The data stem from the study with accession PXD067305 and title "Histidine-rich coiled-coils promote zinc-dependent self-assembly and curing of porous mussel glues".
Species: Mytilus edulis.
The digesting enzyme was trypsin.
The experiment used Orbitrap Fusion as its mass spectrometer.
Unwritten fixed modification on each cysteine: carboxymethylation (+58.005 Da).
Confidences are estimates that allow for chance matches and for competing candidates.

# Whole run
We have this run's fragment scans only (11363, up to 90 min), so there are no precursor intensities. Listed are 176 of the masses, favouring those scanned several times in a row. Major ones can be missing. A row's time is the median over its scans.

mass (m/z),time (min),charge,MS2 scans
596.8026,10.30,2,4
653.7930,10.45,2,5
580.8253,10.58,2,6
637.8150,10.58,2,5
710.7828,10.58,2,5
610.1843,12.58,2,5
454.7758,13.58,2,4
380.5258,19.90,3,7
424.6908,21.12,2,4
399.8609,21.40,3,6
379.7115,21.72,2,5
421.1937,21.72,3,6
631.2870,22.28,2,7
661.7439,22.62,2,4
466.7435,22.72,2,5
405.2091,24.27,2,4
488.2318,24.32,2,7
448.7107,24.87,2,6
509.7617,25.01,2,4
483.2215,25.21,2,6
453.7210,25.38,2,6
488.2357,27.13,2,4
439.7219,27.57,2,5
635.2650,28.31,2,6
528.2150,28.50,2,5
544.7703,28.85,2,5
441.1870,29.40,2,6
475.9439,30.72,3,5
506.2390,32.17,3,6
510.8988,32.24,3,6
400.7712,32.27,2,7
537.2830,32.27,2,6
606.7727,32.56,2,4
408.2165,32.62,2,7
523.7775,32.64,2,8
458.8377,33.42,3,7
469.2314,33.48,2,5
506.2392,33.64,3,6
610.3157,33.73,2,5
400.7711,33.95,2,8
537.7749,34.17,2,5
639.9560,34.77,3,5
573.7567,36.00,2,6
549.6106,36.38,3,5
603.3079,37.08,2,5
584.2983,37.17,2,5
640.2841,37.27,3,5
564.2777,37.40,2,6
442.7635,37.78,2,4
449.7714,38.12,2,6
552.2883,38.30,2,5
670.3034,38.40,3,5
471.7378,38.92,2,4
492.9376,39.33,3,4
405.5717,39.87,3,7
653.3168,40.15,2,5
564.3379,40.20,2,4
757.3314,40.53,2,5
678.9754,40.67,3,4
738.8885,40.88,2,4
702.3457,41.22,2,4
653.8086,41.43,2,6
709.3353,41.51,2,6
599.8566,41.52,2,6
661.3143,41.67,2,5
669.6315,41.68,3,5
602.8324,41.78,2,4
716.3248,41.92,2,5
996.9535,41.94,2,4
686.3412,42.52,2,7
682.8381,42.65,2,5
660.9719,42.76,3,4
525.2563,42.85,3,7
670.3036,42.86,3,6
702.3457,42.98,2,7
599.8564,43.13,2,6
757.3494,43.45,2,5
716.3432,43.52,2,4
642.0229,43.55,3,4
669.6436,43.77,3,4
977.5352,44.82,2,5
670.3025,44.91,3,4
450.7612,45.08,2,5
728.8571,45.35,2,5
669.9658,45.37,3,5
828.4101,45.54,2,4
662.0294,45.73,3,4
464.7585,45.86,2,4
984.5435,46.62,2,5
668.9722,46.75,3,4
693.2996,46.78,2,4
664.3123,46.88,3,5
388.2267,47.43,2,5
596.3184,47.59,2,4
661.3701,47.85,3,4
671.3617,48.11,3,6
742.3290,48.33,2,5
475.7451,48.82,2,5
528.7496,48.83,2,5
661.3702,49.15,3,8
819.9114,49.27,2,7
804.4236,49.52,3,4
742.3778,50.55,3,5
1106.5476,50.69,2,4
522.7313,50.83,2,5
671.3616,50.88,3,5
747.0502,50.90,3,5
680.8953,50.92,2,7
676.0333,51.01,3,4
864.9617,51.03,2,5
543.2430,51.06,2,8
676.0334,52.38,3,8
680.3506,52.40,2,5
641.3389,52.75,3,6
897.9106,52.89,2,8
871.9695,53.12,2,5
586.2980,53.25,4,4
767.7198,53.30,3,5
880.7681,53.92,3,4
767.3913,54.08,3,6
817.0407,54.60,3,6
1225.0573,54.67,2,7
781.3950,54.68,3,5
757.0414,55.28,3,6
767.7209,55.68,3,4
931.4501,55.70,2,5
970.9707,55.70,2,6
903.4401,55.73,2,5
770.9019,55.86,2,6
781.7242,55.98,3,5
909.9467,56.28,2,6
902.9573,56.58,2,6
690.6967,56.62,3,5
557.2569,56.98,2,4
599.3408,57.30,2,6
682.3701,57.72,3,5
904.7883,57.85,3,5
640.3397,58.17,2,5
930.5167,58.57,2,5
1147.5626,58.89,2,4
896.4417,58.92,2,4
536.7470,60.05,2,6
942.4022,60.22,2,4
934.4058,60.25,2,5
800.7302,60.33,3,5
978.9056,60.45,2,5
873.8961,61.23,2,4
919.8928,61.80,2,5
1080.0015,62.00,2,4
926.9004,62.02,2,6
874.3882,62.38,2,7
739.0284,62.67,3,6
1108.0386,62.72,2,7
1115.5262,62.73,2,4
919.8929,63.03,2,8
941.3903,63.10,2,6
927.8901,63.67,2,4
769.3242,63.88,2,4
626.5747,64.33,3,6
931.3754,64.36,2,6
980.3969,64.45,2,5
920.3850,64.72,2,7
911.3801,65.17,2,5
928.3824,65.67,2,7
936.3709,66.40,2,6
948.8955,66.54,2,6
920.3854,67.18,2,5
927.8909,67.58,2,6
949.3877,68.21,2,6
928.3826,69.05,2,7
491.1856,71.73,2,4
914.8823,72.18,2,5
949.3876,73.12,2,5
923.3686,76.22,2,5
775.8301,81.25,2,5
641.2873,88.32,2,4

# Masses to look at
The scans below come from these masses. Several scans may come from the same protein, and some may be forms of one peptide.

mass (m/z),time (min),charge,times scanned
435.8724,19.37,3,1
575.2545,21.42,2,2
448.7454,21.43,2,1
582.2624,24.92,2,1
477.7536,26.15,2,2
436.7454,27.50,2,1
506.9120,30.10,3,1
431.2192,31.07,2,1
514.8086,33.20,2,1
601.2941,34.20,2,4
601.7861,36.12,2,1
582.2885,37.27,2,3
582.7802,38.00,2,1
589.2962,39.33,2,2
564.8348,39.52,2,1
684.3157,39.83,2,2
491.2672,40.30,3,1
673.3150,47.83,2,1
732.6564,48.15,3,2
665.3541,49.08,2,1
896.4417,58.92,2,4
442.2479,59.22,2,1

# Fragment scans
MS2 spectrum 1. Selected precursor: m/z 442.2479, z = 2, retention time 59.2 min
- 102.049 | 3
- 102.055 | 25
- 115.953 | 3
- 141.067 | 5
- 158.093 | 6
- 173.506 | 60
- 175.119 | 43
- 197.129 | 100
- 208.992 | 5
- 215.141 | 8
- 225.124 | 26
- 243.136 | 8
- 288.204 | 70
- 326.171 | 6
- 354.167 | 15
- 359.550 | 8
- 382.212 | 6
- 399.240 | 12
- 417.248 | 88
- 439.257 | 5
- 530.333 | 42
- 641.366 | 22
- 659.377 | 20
Best candidate: [Gln->pyro-Glu]-QLEIEIR
Estimated confidence: 99%
Annotated peaks: imm. E (102.055), y1-NH3 (158.093), y1 (175.119), a2 (197.129), int. LE-CO (215.141), b2 (225.124), int. LE (243.136), y2 (288.204), a3 (326.171), b3 (354.167), y3-H2O (399.240), y3 (417.248), y4 (530.333), y5-H2O (641.366), y5 (659.377)

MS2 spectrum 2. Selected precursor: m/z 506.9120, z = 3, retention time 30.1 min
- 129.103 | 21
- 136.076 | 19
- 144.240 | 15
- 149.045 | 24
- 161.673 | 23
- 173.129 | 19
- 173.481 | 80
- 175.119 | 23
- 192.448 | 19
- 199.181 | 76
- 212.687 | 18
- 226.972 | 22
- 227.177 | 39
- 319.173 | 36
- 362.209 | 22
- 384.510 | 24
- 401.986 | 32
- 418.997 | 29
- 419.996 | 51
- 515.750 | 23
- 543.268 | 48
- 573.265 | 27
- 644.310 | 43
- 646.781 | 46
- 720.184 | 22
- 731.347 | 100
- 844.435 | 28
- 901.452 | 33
Best candidate: LLM[Oxidation]DEGLSTSHGSR
Estimated confidence: 99%
Annotated peaks: y1 (175.119), a2 (199.181), b2 (227.177), y3 (319.173), y10^2 (515.750), y5 (543.268), y11^2 (573.265), y6 (644.310), y12^2 (646.781), y7 (731.347), y8 (844.435), y9 (901.452)

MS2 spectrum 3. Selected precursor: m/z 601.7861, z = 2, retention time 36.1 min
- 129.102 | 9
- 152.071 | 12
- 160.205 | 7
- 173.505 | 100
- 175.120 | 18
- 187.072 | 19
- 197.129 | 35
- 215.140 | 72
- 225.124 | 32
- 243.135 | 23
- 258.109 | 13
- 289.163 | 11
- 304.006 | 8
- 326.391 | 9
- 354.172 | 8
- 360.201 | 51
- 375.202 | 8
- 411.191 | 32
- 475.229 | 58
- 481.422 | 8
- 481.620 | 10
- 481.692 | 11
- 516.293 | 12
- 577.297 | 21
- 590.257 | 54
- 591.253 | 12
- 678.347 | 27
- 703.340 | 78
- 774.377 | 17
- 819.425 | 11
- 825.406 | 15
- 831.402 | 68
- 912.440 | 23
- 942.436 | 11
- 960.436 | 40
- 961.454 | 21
Best candidate: ELEGALDN[Deamidated]ANR
Estimated confidence: 98%
Annotated peaks: y1 (175.120), int. EG (187.072), a2 (215.140), b2-H2O (225.124), b2 (243.135), int. EGA (258.109), y2 (289.163), b3-H2O (354.172), y3 (360.201), b4-H2O (411.191), y4 (475.229), y5 (590.257), y6 (703.340), y7 (774.377), y8 (831.402), y9-H2O (942.436), y9 (960.436)

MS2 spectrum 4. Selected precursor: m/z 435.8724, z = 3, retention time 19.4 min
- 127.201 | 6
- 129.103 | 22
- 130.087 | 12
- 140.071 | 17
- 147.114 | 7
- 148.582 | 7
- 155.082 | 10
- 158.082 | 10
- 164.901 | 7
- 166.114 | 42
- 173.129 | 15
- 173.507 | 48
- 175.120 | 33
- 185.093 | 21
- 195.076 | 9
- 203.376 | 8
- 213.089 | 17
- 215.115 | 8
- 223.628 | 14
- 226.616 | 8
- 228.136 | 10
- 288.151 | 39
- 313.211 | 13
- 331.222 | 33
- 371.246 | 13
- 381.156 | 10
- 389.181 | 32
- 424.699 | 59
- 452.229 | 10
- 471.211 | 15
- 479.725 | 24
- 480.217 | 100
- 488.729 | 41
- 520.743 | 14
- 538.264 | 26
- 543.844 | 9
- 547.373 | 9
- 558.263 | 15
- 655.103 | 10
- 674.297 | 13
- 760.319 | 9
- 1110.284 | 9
Best candidate: ETVQASDEDRR
Estimated confidence: 99%
Annotated peaks: y2^2 (166.114), y1 (175.120), b2-H2O (213.089), y3-NH3^2 (215.115), y3^2 (223.628), int. VQ (228.136), y4^2 (288.151), y2-H2O (313.211), y2 (331.222), y6^2 (389.181), y7^2 (424.699), y8-H2O^2 (479.725), y8-NH3^2 (480.217), y8^2 (488.729), y9^2 (538.264), y4-NH3 (558.263)

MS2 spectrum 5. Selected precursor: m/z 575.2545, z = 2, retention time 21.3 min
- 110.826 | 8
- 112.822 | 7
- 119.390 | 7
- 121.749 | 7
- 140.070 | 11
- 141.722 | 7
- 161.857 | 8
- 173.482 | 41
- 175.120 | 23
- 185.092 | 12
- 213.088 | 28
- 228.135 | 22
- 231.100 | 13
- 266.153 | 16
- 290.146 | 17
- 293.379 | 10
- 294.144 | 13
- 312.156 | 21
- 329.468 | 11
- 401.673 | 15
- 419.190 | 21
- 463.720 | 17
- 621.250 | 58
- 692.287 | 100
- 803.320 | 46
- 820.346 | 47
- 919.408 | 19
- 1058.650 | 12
Best candidate: ETVQASDEDR
Estimated confidence: 99%
Annotated peaks: y1 (175.120), b2-H2O (213.088), int. VQ (228.135), b2 (231.100), y2 (290.146), b3-H2O (312.156), y7-H2O^2 (401.673), y3 (419.190), y5 (621.250), y6 (692.287), y7-NH3 (803.320), y7 (820.346), y8 (919.408)

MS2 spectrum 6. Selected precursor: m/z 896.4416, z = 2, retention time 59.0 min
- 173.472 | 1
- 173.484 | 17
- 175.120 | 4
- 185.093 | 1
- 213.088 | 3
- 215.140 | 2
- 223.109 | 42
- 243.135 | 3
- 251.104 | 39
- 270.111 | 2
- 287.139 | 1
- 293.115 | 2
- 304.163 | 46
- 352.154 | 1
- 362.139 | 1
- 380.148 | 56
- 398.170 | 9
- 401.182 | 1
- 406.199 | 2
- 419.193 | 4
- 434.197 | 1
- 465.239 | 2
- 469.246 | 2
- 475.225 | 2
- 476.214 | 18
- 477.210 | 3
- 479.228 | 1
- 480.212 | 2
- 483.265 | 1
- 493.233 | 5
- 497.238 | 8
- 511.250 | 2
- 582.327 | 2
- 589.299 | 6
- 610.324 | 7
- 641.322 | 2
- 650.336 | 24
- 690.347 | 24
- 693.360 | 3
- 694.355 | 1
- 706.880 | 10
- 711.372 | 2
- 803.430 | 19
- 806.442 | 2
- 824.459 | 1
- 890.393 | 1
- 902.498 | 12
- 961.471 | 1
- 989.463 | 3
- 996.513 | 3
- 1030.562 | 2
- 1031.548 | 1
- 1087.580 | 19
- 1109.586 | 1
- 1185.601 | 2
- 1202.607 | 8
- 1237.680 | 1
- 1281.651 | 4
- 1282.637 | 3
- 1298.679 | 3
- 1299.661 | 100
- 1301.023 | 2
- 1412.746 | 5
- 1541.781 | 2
Best candidate: SYEITEVQVVPEDQR
Estimated confidence: 55%
Annotated peaks: y1 (175.120), int. IT (215.140), a2 (223.109), int. EI (243.135), b2 (251.104), int. YE (293.115), a3 (352.154), b3-H2O (362.139), b3 (380.148), y3-NH3 (401.182), int. YEI (406.199), a4 (465.239), b4-H2O (475.225), b4 (493.233), y11^2 (650.336), y12^2 (706.880), y11-H2O (1281.651), y11-NH3 (1282.637), y11 (1299.661), y12 (1412.746), y13 (1541.781)

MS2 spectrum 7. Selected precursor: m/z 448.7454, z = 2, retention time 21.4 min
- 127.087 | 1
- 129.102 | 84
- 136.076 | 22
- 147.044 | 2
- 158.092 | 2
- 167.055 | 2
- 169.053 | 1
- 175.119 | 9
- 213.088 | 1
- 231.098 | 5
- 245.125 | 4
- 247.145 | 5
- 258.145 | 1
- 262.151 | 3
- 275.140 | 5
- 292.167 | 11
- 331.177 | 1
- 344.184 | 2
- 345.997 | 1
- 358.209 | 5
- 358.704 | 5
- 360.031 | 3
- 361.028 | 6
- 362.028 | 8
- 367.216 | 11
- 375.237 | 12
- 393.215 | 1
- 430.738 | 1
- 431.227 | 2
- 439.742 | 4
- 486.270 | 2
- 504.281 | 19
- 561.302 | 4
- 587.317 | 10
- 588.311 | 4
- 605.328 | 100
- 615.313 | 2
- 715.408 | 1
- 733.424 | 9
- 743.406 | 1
Best candidate: YKTEISR
Estimated confidence: 99%
Annotated peaks: imm. Y (136.076), y1-NH3 (158.092), y1 (175.119), int. TE-H2O (213.088), int. TE (231.098), y2-NH3 (245.125), y2 (262.151), b2-NH3 (275.140), b2 (292.167), int. TEI (344.184), y3-NH3 (358.209), y6-NH3^2 (358.704), y6^2 (367.216), y3 (375.237), b3 (393.215), p-H2O^2 (439.742), y4-H2O (486.270), y4 (504.281), y5-H2O (587.317), y5 (605.328), y6-H2O (715.408), y6 (733.424)

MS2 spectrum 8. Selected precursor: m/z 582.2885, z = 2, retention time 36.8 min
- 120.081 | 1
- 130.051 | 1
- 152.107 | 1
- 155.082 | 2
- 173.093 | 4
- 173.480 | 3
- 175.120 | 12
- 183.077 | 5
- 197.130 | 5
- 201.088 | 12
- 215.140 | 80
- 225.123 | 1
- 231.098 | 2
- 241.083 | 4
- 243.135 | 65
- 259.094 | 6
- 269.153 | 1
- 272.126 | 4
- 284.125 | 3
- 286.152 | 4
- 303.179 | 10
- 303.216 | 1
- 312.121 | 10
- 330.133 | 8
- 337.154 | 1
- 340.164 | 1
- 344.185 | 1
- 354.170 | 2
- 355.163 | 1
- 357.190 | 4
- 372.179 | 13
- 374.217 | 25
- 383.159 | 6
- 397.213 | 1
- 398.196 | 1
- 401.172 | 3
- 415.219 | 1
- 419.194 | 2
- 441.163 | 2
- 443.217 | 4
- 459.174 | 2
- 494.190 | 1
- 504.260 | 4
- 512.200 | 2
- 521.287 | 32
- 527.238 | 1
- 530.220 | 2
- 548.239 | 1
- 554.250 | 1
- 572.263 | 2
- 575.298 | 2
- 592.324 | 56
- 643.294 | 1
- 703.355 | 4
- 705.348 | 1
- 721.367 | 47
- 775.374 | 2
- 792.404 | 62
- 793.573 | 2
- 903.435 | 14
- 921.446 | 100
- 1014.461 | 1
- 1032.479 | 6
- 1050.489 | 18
Best candidate: LEEAEAFAQR
Estimated confidence: 99%
Annotated peaks: imm. F (120.081), int. EA-CO (173.093), y1 (175.120), int. EA-H2O (183.077), int. EA (201.088), a2 (215.140), b2-H2O (225.123), int. EE-CO (231.098), int. EE-H2O (241.083), b2 (243.135), int. EE (259.094), int. AEA (272.126), y2-NH3 (286.152), y2 (303.179), int. EEA-H2O (312.121), int. EEA (330.133), a3 (344.185), b3-H2O (354.170), y3-NH3 (357.190), b3 (372.179), y3 (374.217), a4 (415.219), int. AEAF (419.194), b4 (443.217), int. EEAE (459.174), y4-NH3 (504.260), y4 (521.287), b5-H2O (554.250), b5 (572.263), y5-NH3 (575.298), y5 (592.324), b6 (643.294), y6-H2O (703.355), y6 (721.367), y7-NH3 (775.374), y7 (792.404), y8-H2O (903.435), y8 (921.446), y9-H2O (1032.479), y9 (1050.489)

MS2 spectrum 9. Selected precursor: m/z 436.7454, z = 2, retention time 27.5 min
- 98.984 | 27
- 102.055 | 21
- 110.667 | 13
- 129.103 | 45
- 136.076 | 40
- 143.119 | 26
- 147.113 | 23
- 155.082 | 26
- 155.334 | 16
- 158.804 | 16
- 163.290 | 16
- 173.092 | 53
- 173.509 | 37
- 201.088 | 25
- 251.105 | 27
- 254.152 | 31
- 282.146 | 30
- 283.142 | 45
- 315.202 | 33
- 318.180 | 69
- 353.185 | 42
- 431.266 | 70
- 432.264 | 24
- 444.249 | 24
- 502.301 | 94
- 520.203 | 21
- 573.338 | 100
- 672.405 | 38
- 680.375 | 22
Best candidate: EAVAALGNK
Estimated confidence: 99%
Annotated peaks: a1 (102.055), y1-H2O (129.103), y1 (147.113), a2 (173.092), b2 (201.088), b3-H2O (282.146), y3 (318.180), b4-H2O (353.185), y4 (431.266), y5 (502.301), y6 (573.338), y7 (672.405)

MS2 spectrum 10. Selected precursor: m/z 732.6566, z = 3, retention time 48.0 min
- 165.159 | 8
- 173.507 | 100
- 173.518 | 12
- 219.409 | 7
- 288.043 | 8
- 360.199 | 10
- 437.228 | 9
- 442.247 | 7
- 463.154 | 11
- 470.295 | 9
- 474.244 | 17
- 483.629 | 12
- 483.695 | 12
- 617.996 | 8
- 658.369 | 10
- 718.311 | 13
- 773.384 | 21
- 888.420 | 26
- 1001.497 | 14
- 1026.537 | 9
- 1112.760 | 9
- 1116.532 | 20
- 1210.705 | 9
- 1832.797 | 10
Best candidate: M[Oxidation]EADIAAM[Oxidation]QSDLDDALNGQR
Estimated confidence: 90%
Annotated peaks: y3 (360.199), b4 (463.154), y4 (474.244), y6 (658.369), b7 (718.311), y7 (773.384), y8 (888.420), y9 (1001.497), y10 (1116.532)

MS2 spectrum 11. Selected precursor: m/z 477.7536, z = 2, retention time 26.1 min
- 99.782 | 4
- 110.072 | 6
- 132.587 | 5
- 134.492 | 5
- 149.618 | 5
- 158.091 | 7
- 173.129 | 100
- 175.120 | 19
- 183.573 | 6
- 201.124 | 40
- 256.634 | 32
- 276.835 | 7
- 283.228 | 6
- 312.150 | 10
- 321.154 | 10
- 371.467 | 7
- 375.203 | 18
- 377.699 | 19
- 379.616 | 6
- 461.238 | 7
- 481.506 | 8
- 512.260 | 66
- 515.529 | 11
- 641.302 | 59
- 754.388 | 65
Best candidate: SLLEHAER
Estimated confidence: 99%
Annotated peaks: imm. H (110.072), y1-NH3 (158.091), a2 (173.129), y1 (175.120), b2 (201.124), y4^2 (256.634), y5-H2O^2 (312.150), y5^2 (321.154), y3 (375.203), y6^2 (377.699), y4 (512.260), y5 (641.302), y6 (754.388)

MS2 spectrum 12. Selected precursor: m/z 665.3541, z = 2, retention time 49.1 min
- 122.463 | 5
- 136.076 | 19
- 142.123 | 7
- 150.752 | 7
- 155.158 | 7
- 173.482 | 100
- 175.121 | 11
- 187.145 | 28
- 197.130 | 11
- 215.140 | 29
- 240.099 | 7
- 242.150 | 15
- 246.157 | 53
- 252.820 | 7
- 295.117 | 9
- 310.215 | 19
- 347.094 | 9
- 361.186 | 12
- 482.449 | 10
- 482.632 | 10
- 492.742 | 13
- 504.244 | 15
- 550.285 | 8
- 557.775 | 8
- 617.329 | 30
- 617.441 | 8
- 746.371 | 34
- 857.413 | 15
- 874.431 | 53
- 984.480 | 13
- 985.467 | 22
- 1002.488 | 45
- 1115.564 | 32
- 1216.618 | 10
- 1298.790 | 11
Best candidate: ITIQQELE[Methyl]DAR
Estimated confidence: 90%
Annotated peaks: y1 (175.121), a2 (187.145), b2-H2O (197.130), b2 (215.140), int. IQ (242.150), y2 (246.157), b3-H2O (310.215), y3 (361.186), y8-H2O^2 (492.742), y4 (504.244), y5 (617.329), y6 (746.371), y7-NH3 (857.413), y7 (874.431), y8-H2O (984.480), y8-NH3 (985.467), y8 (1002.488), y9 (1115.564), y10 (1216.618)

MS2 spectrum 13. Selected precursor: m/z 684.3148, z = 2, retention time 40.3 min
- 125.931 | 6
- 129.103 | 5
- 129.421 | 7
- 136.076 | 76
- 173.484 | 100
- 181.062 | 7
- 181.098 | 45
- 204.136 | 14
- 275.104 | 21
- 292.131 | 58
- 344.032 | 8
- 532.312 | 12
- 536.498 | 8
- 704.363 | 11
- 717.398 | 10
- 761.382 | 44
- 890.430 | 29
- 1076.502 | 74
Best candidate: YQWEGGDTNIGK
Estimated confidence: 99%
Annotated peaks: y1-H2O (129.103), imm. Y (136.076), y2 (204.136), b2-NH3 (275.104), b2 (292.131), y5 (532.312), y7 (704.363), y8 (761.382), y9 (890.430), y10 (1076.502)

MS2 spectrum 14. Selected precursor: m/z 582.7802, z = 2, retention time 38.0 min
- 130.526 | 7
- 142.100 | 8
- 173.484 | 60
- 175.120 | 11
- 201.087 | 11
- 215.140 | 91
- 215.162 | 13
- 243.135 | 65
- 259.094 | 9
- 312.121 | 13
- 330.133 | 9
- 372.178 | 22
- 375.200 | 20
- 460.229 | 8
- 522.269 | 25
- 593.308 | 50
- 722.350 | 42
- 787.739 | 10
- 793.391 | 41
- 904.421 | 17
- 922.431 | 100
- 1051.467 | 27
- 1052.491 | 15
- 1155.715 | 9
Compared with scan 8, this peptide measures about 0.98 Da heavier. Recurring here: that scan's b2, b3 and y1. Shifted by that mass: that scan's y3 to 375.200, y4 to 522.269, y5 to 593.308, y6 to 722.350, y7 to 793.391.
Best candidate: LEEAEAFAQ[Deamidated]R
Estimated confidence: 95%
Annotated peaks: y1 (175.120), int. EA (201.087), a2 (215.140), b2 (243.135), int. EE (259.094), int. EEA-H2O (312.121), int. EEA (330.133), b3 (372.178), y3 (375.200), y4 (522.269), y5 (593.308), y6 (722.350), y7 (793.391), y8-H2O (904.421), y8 (922.431), y9 (1051.467)

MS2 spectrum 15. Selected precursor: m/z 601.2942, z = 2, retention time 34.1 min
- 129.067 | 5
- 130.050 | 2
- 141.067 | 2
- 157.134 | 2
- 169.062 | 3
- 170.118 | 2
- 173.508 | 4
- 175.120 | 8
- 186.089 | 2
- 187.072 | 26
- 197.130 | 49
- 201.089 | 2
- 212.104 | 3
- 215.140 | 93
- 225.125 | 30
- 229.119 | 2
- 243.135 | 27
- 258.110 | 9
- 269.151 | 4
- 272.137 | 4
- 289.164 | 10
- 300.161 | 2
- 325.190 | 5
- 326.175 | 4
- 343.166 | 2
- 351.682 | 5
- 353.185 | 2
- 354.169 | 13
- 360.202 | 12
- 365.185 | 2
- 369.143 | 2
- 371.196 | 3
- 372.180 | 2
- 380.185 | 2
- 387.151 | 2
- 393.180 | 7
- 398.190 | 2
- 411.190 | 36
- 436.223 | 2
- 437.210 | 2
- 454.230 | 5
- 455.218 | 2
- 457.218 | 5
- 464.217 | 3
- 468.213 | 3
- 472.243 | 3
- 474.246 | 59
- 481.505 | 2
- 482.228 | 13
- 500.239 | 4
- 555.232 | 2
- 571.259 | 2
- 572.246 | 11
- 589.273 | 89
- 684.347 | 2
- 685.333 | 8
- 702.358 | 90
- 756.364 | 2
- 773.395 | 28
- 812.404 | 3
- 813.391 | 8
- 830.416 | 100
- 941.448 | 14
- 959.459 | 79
Relative to scan 3, this peptide measures about 0.98 Da lighter. Shared peaks include scan 3's b2, y1, y2 and y3. Moved by the same mass: scan 3's y4 to 474.246, y5 to 589.273, y6 to 702.358, y7 to 773.395, y8 to 830.416.
Best candidate: ELEGALDNANR
Estimated confidence: 99%
Annotated peaks: int. GA (129.067), int. EG-H2O (169.062), y1 (175.120), int. NA (186.089), int. EG (187.072), a2 (215.140), b2-H2O (225.125), int. LD (229.119), b2 (243.135), int. EGA (258.110), y2-NH3 (272.137), y2 (289.164), y6-NH3^2 (343.166), y6^2 (351.682), b3-H2O (354.169), y3 (360.202), int. LEGA (371.196), b3 (372.180), b4-H2O (411.190), y4-NH3 (457.218), a5 (472.243), y4 (474.246), b5-H2O (482.228), b5 (500.239), y5-H2O (571.259), y5-NH3 (572.246), y5 (589.273), y6-H2O (684.347), y6-NH3 (685.333), y6 (702.358), y7-NH3 (756.364), y7 (773.395), y8-H2O (812.404), y8-NH3 (813.391), y8 (830.416), y9-H2O (941.448), y9 (959.459)

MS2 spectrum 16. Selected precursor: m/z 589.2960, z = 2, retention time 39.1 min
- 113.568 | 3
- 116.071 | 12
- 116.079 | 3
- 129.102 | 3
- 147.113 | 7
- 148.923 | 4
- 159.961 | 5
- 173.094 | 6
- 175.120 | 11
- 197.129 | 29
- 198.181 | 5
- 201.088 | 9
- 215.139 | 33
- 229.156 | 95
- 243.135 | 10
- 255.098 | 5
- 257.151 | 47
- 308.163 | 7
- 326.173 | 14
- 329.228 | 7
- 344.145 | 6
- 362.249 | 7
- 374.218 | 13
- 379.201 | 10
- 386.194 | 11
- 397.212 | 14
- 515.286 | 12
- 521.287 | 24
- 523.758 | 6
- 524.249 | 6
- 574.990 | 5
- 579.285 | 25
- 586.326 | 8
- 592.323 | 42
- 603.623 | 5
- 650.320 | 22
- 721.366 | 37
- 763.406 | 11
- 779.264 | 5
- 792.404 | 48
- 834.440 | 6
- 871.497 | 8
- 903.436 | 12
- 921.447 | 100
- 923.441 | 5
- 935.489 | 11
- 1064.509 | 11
Relative to scan 8, this peptide measures about 14.02 Da heavier. The peaks in common include scan 8's y1, y3, y4, y5, y6, y7 and y8. Moved by the same mass: scan 8's b2 to 257.151, b3 to 386.194, y9 to 1064.509.
Best candidate: LE[Methyl]EAEAFAQR
Estimated confidence: 90%
Annotated peaks: int. EA-CO (173.094), y1 (175.120), int. EA (201.088), a2 (229.156), b2 (257.151), int. E[Methyl]EA (344.145), y3 (374.218), b3 (386.194), y4 (521.287), y9-NH3^2 (524.249), y5 (592.323), y6 (721.366), y7 (792.404), y8-H2O (903.436), y8 (921.447), y9 (1064.509)

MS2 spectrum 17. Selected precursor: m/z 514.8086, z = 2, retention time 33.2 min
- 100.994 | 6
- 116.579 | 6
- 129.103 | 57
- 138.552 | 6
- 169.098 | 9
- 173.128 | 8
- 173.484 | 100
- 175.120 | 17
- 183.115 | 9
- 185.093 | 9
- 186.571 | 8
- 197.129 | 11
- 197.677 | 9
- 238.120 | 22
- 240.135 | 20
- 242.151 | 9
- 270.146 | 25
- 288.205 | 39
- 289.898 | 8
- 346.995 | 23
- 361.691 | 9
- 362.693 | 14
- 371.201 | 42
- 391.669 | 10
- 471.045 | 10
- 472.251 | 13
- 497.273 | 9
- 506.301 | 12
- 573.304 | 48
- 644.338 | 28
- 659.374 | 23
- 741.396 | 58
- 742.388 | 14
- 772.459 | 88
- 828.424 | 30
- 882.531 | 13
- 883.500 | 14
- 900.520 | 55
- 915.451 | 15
Against scan 1, this peptide measures about 145.12 Da heavier. Shared peaks include that scan's y1, y2 and y5.
Best candidate: KQLEIEIR
Estimated confidence: 98%
Annotated peaks: y1 (175.120), b2-NH3 (240.135), y2 (288.205), p-NH3^2 (506.301), y5 (659.374), y6 (772.459), y7-NH3 (883.500), y7 (900.520)

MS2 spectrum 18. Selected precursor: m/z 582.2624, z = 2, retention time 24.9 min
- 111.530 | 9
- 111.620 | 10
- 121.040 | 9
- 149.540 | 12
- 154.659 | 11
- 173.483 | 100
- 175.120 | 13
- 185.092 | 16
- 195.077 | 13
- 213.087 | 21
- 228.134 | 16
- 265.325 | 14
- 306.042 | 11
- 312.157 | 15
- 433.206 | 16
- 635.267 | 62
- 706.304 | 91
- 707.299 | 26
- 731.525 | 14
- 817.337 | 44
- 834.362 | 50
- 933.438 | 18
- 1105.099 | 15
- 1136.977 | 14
Relative to scan 5, the neutral mass is about 14.02 Da heavier. Shared peaks include scan 5's y1. Shifted by that mass: that scan's y3 to 433.206, y5 to 635.267, y6 to 706.304, y7 to 834.362, y8 to 933.438.
Best candidate: ETVQASDE[Methyl]DR
Estimated confidence: 70%
Other candidates: ETVQASDED[Methyl]R, probability 15%
Positional isomers that this scan does not fully resolve.
Annotated peaks for the first candidate: y1 (175.120), b2-H2O (213.087), int. VQ (228.134), b3-H2O (312.157), y3 (433.206), y5 (635.267), y6 (706.304), y7-NH3 (817.337), y7 (834.362), y8 (933.438)

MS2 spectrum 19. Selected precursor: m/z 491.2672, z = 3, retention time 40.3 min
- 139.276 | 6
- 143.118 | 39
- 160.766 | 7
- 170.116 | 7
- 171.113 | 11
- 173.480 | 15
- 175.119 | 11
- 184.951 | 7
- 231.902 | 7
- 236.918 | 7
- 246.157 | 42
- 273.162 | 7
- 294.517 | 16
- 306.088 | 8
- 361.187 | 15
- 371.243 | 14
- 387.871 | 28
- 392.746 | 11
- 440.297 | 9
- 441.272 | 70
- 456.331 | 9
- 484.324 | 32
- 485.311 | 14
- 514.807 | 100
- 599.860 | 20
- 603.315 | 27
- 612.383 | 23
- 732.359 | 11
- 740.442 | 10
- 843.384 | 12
Compared with scan 12, the neutral mass is about 142.09 Da heavier. Recurring here: scan 12's y1, y2 and y3.
Best candidate: RITIQQELEDAR
Estimated confidence: 99%
Annotated peaks: y1 (175.119), y2 (246.157), y3 (361.187), b3 (371.243), a4 (456.331), b4 (484.324), y5 (603.315), b5 (612.383), y6 (732.359), b6 (740.442), y7-NH3 (843.384)

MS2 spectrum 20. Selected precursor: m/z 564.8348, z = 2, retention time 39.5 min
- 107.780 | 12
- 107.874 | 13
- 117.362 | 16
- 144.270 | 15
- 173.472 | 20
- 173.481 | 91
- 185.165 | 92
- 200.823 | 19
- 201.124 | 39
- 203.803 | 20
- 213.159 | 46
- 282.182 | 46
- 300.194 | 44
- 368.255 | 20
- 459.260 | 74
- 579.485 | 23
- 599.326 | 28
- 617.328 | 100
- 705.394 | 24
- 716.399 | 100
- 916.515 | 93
Best candidate: VLSLVGTPSQK
Estimated confidence: 99%
Annotated peaks: a2 (185.165), int. LS (201.124), b2 (213.159), b3-H2O (282.182), b3 (300.194), y4 (459.260), y6 (617.328), y7 (716.399), y9 (916.515)

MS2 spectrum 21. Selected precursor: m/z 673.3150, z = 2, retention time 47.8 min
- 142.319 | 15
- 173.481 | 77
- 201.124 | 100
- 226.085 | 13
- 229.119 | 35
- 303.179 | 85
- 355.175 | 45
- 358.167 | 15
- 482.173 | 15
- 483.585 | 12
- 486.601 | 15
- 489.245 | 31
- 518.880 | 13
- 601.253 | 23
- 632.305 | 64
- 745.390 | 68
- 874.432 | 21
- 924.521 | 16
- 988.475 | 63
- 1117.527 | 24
Best candidate: DLENELE[Methyl]ADQR
Estimated confidence: 90%
Annotated peaks: a2 (201.124), b2 (229.119), y2 (303.179), b3 (358.167), y4 (489.245), b5 (601.253), y5 (632.305), y6 (745.390), y7 (874.432), y8 (988.475), y9 (1117.527)

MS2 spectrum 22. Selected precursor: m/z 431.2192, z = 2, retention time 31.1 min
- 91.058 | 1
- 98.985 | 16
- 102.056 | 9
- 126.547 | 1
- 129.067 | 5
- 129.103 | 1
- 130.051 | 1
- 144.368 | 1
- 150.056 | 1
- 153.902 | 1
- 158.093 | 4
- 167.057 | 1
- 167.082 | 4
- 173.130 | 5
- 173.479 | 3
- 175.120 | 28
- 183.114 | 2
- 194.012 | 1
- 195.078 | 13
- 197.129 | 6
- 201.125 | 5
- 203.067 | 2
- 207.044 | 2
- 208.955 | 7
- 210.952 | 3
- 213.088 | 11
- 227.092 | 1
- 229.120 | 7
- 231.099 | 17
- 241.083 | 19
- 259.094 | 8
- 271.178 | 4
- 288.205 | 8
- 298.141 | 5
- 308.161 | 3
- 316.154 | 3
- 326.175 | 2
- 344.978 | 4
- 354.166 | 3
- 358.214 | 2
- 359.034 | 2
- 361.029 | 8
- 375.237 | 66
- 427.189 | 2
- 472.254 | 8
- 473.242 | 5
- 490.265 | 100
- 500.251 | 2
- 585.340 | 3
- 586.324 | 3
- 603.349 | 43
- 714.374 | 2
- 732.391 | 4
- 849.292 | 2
Best candidate: EEIDSIR
Estimated confidence: 99%
Annotated peaks: a1 (102.056), y1-NH3 (158.093), int. SI-CO (173.130), y1 (175.120), int. SI-H2O (183.114), int. SI (201.125), int. DS (203.067), int. ID (229.120), a2 (231.099), b2-H2O (241.083), b2 (259.094), y2-NH3 (271.178), y2 (288.205), int. IDS-H2O (298.141), int. IDS (316.154), b3-H2O (354.166), y3-NH3 (358.214), y3 (375.237), y4-H2O (472.254), y4-NH3 (473.242), y4 (490.265), y5-H2O (585.340), y5-NH3 (586.324), y5 (603.349), y6 (732.391)

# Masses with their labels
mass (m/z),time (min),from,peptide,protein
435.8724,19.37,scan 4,ETVQASDEDRR,Paramyosin (A0A8S3RM96)
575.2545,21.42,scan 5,ETVQASDEDR,Paramyosin (A0A8S3RM96)
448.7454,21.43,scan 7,YKTEISR,Paramyosin (A0A8S3RM96)
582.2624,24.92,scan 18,ETVQASDE[Methyl]DR (site uncertain),Paramyosin (A0A8S3RM96)
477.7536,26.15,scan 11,SLLEHAER,Paramyosin (A0A8S3RM96)
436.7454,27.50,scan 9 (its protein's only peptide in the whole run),EAVAALGNK,ILF2 (A0A8S3QK62) (rests on one peptide)
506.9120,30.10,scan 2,LLM[Oxidation]DEGLSTSHGSR,COL6A (A0A8S3UHC9)
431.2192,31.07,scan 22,EEIDSIR,Paramyosin (A0A8S3RM96)
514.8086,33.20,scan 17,KQLEIEIR,Paramyosin (A0A8S3RM96)
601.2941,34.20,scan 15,ELEGALDNANR,Paramyosin (A0A8S3RM96)
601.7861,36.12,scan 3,ELEGALDN[Deamidated]ANR,Paramyosin (A0A8S3RM96)
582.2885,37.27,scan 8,LEEAEAFAQR,Paramyosin (A0A8S3RM96)
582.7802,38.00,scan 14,LEEAEAFAQ[Deamidated]R,Paramyosin (A0A8S3RM96)
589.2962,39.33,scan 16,LE[Methyl]EAEAFAQR,Paramyosin (A0A8S3RM96)
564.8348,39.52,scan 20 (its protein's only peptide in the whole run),VLSLVGTPSQK,mitogen-activated protein kinase (A0A8S3TJ04) (rests on one peptide)
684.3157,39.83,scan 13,YQWEGGDTNIGK,COL6A (A0A8S3UHC9)
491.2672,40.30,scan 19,RITIQQELEDAR,Paramyosin (A0A8S3RM96)
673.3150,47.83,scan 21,DLENELE[Methyl]ADQR,Paramyosin (A0A8S3RM96)
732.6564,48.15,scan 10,M[Oxidation]EADIAAM[Oxidation]QSDLDDALNGQR,Paramyosin (A0A8S3RM96)
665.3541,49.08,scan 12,ITIQQELE[Methyl]DAR,Paramyosin (A0A8S3RM96)
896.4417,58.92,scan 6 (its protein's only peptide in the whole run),SYEITEVQVVPEDQR (uncertain),"SRCR domain-containing protein (A0A8S3SWP0), if the peptide is right (rests on one peptide)"
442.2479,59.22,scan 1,[Gln->pyro-Glu]-QLEIEIR,Paramyosin (A0A8S3RM96)

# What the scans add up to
- Scans 1, 3, 4, 5, 7, 8, 10, 11, 12, 14, 15, 16, 17, 18, 19, 21 and 22: 13 peptides of Paramyosin (MEDL_24660, A0A8S3RM96). These scans cover residues 507-513, 534-540, 551-561, 605-624, 657-676, 711-718, 724-733, 748-758 and 776-786 of its 869 residues.
- Scans 2 and 13: 2 peptides of COL6A (MEDL_57093, A0A8S3UHC9). These scans cover residues 54-65 and 69-82 of its 275 residues.